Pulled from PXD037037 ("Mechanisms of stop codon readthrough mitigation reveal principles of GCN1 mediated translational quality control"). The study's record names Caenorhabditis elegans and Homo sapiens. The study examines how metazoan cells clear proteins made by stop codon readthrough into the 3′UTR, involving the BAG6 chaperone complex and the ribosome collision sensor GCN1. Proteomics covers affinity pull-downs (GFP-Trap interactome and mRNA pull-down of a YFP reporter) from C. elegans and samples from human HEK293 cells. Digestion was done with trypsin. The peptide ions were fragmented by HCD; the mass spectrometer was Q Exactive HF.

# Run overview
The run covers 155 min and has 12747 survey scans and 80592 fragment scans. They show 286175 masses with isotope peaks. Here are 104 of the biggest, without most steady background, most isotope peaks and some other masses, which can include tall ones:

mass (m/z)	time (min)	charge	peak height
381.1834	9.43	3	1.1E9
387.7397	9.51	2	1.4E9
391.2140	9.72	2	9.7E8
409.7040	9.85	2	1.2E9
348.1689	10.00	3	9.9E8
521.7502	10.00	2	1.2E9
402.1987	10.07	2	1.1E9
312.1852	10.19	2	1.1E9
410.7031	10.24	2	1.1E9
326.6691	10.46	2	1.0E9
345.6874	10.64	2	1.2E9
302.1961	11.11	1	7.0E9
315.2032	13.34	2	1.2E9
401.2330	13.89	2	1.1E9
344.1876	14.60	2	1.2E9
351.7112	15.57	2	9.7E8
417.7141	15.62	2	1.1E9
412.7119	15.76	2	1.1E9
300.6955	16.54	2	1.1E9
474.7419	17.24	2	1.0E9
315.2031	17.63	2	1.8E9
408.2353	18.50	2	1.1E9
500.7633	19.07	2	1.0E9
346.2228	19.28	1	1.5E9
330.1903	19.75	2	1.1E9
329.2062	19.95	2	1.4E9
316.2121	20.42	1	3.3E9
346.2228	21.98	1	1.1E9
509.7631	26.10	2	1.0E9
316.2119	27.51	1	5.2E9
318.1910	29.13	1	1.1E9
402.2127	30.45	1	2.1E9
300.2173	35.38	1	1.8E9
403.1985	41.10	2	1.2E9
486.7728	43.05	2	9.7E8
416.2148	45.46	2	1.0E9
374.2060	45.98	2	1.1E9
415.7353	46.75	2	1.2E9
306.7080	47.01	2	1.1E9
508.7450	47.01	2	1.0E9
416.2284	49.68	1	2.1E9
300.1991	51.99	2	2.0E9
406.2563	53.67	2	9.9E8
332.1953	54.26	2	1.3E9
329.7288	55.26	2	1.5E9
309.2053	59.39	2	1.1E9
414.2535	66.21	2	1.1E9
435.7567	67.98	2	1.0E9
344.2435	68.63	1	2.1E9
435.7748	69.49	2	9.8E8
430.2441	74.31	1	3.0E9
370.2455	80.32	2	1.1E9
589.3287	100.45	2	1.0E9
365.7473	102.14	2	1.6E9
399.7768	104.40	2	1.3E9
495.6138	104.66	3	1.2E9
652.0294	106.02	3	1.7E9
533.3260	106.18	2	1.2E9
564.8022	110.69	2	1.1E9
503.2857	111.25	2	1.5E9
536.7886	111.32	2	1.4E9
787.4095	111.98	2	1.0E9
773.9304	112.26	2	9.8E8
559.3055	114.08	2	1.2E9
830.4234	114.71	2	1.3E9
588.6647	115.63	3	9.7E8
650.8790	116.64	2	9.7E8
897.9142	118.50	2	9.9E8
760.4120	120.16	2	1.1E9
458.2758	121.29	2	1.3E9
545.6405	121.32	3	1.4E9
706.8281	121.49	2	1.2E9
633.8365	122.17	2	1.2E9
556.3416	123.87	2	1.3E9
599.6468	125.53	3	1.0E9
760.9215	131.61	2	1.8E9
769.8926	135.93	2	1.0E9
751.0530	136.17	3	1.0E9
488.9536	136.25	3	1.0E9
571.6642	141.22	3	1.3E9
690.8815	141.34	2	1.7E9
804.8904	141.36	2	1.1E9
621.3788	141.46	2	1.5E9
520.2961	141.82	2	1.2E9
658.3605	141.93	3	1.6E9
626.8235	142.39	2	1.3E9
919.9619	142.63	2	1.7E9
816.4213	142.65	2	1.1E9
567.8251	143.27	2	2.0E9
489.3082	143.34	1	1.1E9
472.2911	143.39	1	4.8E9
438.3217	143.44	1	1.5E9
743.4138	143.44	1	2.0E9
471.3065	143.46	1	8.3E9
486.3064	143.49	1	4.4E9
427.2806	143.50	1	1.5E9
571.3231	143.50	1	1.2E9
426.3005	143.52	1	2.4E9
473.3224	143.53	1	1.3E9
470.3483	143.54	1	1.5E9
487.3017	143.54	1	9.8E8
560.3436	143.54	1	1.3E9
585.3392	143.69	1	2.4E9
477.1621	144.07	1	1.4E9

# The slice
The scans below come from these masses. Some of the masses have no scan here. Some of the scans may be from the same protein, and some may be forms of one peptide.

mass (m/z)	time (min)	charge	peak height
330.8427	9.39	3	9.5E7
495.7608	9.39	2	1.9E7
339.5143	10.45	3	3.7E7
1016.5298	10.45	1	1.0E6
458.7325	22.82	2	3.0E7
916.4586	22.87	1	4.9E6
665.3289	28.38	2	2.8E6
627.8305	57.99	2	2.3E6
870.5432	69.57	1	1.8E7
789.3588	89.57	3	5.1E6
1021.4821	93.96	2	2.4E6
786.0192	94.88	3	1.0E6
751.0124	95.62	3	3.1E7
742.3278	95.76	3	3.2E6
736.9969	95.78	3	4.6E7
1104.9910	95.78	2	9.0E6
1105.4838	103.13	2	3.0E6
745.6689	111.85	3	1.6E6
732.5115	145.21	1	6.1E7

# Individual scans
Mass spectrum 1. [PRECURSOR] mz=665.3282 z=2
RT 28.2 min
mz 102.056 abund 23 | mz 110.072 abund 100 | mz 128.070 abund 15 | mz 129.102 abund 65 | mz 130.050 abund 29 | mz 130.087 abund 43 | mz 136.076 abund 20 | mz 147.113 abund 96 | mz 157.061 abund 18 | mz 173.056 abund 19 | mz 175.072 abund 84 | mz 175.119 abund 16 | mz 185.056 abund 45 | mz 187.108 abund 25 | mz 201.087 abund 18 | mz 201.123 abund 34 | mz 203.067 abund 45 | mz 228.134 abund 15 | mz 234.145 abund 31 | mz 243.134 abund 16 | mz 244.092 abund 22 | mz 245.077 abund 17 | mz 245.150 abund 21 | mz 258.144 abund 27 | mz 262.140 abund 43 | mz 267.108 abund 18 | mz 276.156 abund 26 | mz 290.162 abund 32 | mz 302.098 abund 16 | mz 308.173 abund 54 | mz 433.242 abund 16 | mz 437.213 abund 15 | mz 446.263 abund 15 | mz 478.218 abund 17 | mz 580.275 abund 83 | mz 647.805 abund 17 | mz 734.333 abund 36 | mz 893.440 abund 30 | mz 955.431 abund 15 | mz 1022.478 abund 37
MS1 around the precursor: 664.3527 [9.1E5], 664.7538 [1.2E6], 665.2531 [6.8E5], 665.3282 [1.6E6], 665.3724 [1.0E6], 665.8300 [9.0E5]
Candidates, best first:
- GLHETC(cam)K(cm)ALDK	0.75
- anything else	0.25
Fragment ions:
imm(H)	110.072
y1	147.113
y9 2+	580.275
y1-H2O	129.102
b3	308.173
y1-NH3	130.087
y2	262.140
y8	1022.478
b3-H2O	290.162
y7	893.440
internal K(cm)A	258.144
imm(E)	102.056
internal HE	267.108
b8 2+	478.218
b4	437.213
b8	955.431
y4	446.263

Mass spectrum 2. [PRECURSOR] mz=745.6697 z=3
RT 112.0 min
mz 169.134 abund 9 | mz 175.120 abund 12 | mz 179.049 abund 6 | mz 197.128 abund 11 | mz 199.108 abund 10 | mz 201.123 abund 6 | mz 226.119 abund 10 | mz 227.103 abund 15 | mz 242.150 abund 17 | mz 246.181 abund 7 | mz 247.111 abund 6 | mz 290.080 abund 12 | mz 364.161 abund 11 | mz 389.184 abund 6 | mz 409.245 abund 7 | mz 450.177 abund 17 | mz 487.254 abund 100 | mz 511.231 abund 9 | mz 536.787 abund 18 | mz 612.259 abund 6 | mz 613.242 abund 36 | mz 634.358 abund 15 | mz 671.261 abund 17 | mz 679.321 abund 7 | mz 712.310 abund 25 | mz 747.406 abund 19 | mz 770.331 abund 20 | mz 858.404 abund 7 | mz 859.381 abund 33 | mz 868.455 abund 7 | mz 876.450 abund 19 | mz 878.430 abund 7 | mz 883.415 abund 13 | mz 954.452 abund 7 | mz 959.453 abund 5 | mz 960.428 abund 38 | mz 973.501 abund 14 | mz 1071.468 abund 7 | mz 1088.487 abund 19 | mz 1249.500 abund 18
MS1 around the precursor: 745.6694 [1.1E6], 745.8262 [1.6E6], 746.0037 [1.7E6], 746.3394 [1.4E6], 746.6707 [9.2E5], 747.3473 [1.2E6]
Candidates, best first:
- (+26)-EAHFC(cam)VLAENC(cam)DEPQYVK	0.85
- anything else	0.15
Fragment ions:
b6	770.331
b5	671.261
y5	634.358
b2	227.103
b7	883.415
b3	364.161
a2	199.108
b4	511.231
y2	246.181
y7	878.430
y3	409.245
b8	954.452
b4-H2O 2+	247.111
internal PQY	389.184

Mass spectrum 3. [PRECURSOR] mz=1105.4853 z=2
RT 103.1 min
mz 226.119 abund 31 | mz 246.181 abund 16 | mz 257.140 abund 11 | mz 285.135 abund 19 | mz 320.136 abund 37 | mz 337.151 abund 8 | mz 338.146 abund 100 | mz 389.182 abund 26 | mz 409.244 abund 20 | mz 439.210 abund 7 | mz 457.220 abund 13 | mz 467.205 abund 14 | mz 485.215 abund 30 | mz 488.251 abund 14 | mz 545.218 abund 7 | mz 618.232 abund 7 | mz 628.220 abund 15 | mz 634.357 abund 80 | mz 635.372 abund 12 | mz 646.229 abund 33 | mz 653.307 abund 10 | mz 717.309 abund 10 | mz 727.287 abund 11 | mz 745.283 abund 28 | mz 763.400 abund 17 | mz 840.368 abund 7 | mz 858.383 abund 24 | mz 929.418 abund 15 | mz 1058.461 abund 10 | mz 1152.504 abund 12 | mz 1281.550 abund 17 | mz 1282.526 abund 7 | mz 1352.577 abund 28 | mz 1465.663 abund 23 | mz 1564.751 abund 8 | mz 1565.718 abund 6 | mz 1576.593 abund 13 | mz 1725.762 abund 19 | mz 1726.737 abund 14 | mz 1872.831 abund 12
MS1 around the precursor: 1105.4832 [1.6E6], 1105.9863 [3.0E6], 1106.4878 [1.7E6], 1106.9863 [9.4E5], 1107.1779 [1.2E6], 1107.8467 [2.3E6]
Candidates, best first: not identified

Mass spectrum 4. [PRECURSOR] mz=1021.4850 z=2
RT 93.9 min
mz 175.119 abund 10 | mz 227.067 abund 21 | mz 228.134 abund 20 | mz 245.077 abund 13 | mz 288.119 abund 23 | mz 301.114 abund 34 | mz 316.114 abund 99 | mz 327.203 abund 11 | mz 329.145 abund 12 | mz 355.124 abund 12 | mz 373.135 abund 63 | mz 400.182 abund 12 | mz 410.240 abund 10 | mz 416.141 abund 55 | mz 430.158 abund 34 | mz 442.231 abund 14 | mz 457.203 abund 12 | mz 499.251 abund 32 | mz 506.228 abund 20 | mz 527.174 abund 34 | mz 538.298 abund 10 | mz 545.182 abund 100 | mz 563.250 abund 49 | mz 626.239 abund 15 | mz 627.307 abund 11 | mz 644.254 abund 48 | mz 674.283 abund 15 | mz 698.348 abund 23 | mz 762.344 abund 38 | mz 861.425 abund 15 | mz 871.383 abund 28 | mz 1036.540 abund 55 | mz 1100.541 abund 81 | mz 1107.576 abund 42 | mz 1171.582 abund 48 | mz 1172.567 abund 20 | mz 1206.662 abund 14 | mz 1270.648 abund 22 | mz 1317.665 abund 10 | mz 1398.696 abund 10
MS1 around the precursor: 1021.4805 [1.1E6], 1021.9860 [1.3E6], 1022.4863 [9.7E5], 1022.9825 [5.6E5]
Candidates, best first:
- (ac)-SDAGGDVQVAPAAVAQGPM(ox)DK	0.99
Fragment ions:
b6	545.182
b3	316.114
y11	1100.541
b4	373.135
y11-CH4SO	1036.540
y5	563.250
y12	1171.582
b7	644.254
y12-CH4SO	1107.576
y7	762.344
b5	430.158
b6-H2O	527.174
internal DAGG	301.114
y5-CH4SO	499.251
b9	871.383
y7-CH4SO	698.348
a3	288.119
y13	1270.648
b2-H2O	227.067
internal VQ	228.134
y4	506.228
b7-H2O	626.239
y6-NH3	674.283
y4-CH4SO	442.231
b2	245.077
internal GDVQ	400.182
internal GGDV	329.145
b4-H2O	355.124
y6-CH4SO	627.307
internal VQV	327.203
internal PAAVA	410.240
internal PAAVAQ	538.298
y14	1398.696

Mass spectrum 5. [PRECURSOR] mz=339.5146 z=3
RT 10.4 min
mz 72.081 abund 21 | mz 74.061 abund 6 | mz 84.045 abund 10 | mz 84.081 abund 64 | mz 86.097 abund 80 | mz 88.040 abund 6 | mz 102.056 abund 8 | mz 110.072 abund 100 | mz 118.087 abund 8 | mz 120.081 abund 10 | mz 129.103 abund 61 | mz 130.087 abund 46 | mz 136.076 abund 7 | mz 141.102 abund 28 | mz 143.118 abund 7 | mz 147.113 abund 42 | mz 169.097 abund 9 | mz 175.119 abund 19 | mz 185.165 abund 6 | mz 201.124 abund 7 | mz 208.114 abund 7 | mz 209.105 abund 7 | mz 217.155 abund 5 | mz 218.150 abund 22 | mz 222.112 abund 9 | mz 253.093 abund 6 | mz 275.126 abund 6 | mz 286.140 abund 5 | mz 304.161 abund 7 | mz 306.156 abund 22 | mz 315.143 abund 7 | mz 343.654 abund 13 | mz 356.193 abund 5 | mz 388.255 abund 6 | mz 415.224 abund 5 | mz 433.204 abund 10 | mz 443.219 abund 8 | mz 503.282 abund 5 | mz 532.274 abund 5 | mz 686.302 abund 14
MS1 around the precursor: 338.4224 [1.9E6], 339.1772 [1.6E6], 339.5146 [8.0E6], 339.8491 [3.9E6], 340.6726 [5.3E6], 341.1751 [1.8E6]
Candidates, best first:
- (+26)-AAHHADGLAK	0.90
Fragment ions:
imm(H)	110.072
imm(L/I)	86.097
imm(K-NH3)	84.081
y1-H2O	129.103
y1-NH3	130.087
y1	147.113
a2	141.102
y2	218.150
b3	306.156
b7	686.302
b7 2+	343.654
b2	169.097
b4 2+	222.112
b4	443.219
y2-NH3	201.124
b6 2+	315.143
internal AH	209.105
internal HH	275.126
y4	388.255
y1 2+	74.061
imm(D)	88.040
y7 2+	356.193
y5	503.282
internal DGL	286.140

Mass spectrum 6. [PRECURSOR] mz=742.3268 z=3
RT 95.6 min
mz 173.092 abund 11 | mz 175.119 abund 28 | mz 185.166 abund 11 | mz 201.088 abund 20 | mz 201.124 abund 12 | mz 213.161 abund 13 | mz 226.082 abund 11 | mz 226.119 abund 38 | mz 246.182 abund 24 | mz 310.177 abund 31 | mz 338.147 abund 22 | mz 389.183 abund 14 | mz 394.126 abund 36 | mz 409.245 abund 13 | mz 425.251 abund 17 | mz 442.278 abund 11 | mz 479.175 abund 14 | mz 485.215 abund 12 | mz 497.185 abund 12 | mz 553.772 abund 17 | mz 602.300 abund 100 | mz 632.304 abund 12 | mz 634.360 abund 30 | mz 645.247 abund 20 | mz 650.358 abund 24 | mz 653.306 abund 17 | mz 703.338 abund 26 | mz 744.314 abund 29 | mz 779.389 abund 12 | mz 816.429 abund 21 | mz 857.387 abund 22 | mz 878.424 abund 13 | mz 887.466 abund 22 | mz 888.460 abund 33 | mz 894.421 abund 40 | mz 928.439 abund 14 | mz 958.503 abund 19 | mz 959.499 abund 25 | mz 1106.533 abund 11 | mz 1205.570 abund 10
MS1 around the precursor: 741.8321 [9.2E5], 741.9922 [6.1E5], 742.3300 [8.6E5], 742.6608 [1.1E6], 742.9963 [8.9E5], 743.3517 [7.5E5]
Candidates, best first:
- EAHFC(cam)VLAENC(cam)DEP(ox)QYVK	0.70
- anything else	0.30
Fragment ions:
y7	894.421
b6	744.314
y2	246.182
y5	650.358
b3	338.147
b5	645.247
b2	201.088
b8	928.439
y3	409.245
b4	485.215
y6	779.389
a2	173.092

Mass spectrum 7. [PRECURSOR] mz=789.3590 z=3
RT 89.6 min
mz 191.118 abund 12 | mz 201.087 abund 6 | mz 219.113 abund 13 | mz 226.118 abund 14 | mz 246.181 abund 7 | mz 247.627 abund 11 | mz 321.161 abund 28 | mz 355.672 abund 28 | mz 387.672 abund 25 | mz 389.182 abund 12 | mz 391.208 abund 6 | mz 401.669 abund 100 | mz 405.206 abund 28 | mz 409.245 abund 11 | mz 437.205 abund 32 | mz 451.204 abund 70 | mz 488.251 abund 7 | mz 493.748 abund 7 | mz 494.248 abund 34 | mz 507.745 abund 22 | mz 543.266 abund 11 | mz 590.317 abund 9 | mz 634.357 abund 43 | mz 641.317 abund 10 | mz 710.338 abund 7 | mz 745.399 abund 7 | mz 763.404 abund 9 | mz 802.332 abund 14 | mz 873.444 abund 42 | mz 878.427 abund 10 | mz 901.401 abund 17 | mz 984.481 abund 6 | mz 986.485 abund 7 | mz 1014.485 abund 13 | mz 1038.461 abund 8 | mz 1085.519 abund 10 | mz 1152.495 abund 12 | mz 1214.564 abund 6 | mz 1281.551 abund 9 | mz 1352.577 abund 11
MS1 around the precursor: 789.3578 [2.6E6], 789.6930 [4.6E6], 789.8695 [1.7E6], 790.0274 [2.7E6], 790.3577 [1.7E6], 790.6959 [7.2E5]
Candidates, best first: no peptide assigned

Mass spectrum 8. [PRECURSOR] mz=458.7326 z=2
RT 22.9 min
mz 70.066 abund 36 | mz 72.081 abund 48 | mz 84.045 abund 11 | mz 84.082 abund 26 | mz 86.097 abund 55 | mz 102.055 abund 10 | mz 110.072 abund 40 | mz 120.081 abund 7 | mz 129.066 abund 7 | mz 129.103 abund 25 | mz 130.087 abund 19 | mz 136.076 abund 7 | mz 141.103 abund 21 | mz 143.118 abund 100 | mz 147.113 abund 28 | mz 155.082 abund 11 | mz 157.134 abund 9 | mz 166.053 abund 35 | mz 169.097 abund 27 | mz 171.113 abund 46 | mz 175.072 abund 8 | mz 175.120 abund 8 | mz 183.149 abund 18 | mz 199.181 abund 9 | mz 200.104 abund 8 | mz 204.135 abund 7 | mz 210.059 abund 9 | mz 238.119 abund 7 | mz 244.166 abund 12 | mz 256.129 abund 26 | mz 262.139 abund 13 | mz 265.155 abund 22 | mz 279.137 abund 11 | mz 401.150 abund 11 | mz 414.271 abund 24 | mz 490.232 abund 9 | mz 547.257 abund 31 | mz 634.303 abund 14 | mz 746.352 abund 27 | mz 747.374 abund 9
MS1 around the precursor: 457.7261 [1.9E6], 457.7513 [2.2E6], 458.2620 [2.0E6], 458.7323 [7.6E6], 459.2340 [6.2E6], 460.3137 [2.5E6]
Candidates, best first:
- AVAQGPMDK	0.99
Fragment ions:
a2	143.118
imm(V)	72.081
b2	171.113
imm(P)	70.066
y5	547.257
y1	147.113
y7	746.352
imm(K-NH3)	84.082
y1-H2O	129.103
y1-NH3	130.087
y2	262.139
imm(Q-NH3)	84.045
internal GP	155.082
internal GPMD	401.150
y4	490.232
internal AQ	200.104

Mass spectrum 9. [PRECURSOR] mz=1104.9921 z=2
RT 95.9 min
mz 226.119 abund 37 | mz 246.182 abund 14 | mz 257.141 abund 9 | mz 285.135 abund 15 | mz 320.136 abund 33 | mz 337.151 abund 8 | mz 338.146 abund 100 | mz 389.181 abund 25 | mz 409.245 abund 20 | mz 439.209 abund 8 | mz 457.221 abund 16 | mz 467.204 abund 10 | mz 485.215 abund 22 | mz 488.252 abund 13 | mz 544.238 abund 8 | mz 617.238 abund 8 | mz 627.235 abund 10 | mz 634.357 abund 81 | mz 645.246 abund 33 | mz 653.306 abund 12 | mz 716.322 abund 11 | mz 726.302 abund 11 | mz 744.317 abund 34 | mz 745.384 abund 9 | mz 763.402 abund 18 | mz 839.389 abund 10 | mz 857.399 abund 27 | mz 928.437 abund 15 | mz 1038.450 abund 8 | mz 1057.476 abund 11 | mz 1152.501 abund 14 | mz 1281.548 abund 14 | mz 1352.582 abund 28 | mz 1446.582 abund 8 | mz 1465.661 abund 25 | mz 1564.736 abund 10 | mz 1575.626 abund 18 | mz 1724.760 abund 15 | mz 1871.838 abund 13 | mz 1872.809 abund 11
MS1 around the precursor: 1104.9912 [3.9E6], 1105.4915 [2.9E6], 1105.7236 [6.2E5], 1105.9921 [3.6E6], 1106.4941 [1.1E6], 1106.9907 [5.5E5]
Against scan 2, this peptide measures about 26.02 Da lighter. Shared peaks include that scan's y2, y3 and y5. Moved by the same mass: that scan's b3 to 338.146, b4 to 485.215, b5 to 645.246, b6 to 744.317, b7 to 857.399.
Candidates, best first:
- EAHFC(cam)VLAENC(cam)DEPQYVK	0.99
Fragment ions:
b3	338.146
y5	634.357
internal PQ	226.119
b6	744.317
b3-H2O	320.136
b5	645.246
y11	1352.582
b7	857.399
y12	1465.661
internal PQY	389.181
b4	485.215
y3	409.245
y6	763.402
b13	1575.626
a4	457.221
y14	1724.760
internal HF	285.135
b8	928.437
y9	1152.501
y10	1281.548
y2	246.182
y15	1871.838
internal PQYV	488.252
a6	716.322
b6-H2O	726.302
b9	1057.476
b5-H2O	627.235
b4-H2O	467.204
b7-H2O	839.389
y13	1564.736
internal HF-CO	257.141
y6-H2O	745.384
b12	1446.582
y8	1038.450
internal HFC(cam)V	544.238

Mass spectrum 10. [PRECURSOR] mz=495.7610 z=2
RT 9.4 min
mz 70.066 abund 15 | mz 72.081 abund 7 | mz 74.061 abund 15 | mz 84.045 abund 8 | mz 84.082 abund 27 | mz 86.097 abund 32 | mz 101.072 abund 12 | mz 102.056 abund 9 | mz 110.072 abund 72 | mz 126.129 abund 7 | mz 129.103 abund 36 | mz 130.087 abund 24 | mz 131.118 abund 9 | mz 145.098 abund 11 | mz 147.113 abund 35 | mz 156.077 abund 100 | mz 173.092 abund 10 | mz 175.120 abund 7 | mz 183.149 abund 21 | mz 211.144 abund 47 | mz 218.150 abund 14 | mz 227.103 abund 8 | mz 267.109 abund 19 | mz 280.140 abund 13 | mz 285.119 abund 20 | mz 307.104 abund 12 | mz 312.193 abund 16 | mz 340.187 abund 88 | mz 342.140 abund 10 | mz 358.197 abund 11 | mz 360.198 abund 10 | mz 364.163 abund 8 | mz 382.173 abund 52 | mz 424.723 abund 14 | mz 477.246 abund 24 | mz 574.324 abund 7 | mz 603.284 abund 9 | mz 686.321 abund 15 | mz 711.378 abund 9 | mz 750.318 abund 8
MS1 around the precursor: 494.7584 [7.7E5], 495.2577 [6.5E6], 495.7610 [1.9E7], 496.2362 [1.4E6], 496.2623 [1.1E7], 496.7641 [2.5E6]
Against scan 5, the neutral mass is about 26.01 Da lighter. The peaks in common include scan 5's y1 and y2. Moved by the same mass: that scan's b3 to 280.140.
Candidates, best first:
- AAHHADGLAK	0.99
Fragment ions:
imm(H)	110.072
y1-H2O	129.103
y1	147.113
imm(L/I)	86.097
imm(K-NH3)	84.082
y1-NH3	130.087
y2	218.150
y8 2+	424.723
b3	280.140
y7	711.378
y6	574.324

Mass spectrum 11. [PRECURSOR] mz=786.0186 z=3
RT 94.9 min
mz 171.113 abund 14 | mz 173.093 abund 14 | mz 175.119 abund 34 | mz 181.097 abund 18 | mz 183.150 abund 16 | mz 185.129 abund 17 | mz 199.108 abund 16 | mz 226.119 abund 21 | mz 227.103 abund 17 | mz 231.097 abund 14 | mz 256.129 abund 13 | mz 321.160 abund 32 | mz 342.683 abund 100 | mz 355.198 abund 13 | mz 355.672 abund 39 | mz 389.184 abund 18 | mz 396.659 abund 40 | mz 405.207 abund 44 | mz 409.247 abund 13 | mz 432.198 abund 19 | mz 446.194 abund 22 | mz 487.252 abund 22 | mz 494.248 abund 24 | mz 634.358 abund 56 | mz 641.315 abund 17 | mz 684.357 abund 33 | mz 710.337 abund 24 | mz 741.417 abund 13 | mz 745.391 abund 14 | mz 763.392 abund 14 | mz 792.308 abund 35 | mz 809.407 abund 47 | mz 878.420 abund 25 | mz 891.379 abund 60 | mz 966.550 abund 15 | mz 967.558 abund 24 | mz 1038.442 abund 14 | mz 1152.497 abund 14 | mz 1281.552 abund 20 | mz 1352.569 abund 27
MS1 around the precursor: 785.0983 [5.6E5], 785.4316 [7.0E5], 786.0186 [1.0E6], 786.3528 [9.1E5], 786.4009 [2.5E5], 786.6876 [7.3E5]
Relative to scan 9, this peptide measures about 147.06 Da heavier. Recurring here: that scan's y3, y5, y6, y8, y9, y10 and y11. Shifted by that mass: that scan's b5 to 792.308 (b6 here), b6 to 891.379 (b7 here).
Candidates, best first:
- REAHFC(triox)VLAENC(cam)DEPQYVK	0.90
Fragment ions:
b7	891.379
y5	634.358
b6 2+	396.659
b6	792.308
b5 2+	321.160
y11	1352.569
y7	878.420
b4	494.248
b7 2+	446.194
internal PQ	226.119
y10	1281.552
internal PQY	389.184
internal LA	185.129
internal EP	227.103
b5	641.315
internal EP-CO	199.108
y6-H2O	745.391
y6	763.392
y8	1038.442
y9	1152.497
y3	409.247

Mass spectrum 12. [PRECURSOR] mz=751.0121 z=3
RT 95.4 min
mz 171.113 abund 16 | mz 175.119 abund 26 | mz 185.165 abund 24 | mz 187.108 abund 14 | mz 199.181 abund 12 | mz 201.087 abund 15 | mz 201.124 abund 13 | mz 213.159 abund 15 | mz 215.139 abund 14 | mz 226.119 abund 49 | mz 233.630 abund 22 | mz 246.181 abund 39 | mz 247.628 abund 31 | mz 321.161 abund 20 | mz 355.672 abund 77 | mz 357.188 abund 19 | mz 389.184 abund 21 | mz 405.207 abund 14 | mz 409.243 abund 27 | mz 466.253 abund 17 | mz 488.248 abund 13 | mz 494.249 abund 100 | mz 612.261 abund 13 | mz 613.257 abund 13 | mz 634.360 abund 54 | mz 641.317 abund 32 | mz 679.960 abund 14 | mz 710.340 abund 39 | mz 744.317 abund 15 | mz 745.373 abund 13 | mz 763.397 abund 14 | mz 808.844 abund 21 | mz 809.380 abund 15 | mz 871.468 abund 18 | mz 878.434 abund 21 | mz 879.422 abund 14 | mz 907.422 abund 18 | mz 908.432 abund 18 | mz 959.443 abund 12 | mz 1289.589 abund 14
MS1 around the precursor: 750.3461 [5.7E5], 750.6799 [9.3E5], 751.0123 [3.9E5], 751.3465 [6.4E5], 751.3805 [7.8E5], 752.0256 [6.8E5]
Compared with scan 9, this peptide measures about 42.04 Da heavier. The peaks in common include scan 9's y2, y3, y5 and y6.
Candidates, best first:
- REAHFCVLAENCDEPQYVK	0.90
Fragment ions:
b4	494.249
y5	634.360
y2	246.181
b5	641.317
b4 2+	247.628
y3	409.243
internal PQY	389.184
y7	878.434
b5 2+	321.161
b3	357.188
a4	466.253
b6	744.317
y6	763.397
internal PQYV	488.248

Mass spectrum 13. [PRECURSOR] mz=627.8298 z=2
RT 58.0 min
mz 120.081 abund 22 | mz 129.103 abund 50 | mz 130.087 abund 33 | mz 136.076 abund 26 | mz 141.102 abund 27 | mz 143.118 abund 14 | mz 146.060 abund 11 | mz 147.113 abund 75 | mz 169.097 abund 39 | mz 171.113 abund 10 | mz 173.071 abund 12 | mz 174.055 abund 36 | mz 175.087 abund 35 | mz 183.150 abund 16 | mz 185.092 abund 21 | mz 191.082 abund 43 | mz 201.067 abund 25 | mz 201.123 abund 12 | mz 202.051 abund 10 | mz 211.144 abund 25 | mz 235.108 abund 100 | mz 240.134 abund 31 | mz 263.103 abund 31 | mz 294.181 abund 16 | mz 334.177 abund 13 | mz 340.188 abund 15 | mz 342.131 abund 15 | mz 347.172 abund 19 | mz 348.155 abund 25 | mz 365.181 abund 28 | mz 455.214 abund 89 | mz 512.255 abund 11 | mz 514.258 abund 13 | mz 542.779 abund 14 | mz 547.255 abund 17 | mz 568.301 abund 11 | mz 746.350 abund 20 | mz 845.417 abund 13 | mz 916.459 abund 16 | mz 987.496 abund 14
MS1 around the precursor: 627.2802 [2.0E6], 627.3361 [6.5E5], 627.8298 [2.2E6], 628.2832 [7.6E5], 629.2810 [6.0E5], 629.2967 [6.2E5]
Relative to scan 8, the neutral mass is about 338.19 Da heavier. The peaks in common include that scan's y1, y5 and y7.
Candidates, best first:
- VAPAAVAQGPMDK	0.99
Fragment ions:
y1	147.113
y1-H2O	129.103
y1-NH3	130.087
internal APA	240.134
y7	746.350
y5	547.255
y9	916.459
y10	987.496
y11 2+	542.779
a2	143.118
y8	845.417
b2	171.113

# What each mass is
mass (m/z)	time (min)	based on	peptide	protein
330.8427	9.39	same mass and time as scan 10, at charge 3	AAHHADGLAK	rps-12
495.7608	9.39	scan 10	AAHHADGLAK	rps-12
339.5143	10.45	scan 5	(+26)-AAHHADGLAK	rps-12
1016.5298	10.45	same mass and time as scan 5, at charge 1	(+26)-AAHHADGLAK	rps-12
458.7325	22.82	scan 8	AVAQGPMDK	rps-12
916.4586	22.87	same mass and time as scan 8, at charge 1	AVAQGPMDK	rps-12
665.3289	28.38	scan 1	GLHETC(cam)K(cm)ALDK (uncertain)	rps-12, if the peptide is right
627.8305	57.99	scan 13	VAPAAVAQGPMDK	rps-12
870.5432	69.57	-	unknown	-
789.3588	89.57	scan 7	unknown	-
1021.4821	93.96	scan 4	(ac)-SDAGGDVQVAPAAVAQGPM(ox)DK	rps-12
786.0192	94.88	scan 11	REAHFC(triox)VLAENC(cam)DEPQYVK	rps-12
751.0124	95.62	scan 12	REAHFCVLAENCDEPQYVK	rps-12
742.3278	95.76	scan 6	EAHFC(cam)VLAENC(cam)DEP(ox)QYVK (uncertain)	rps-12, if the peptide is right
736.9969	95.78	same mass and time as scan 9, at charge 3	EAHFC(cam)VLAENC(cam)DEPQYVK	rps-12
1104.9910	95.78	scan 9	EAHFC(cam)VLAENC(cam)DEPQYVK	rps-12
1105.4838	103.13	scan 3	unknown	-
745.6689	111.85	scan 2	(+26)-EAHFC(cam)VLAENC(cam)DEPQYVK	rps-12
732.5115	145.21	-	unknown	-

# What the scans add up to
- Scans 2, 4, 5, 8, 9, 10, 11, 12 and 13: 6 peptides of Small ribosomal subunit protein eS12 (rps-12, P49196). These scans cover residues 2-22, 32-41 and 53-71 of its 140 residues. Scans 1 and 6 may belong here too.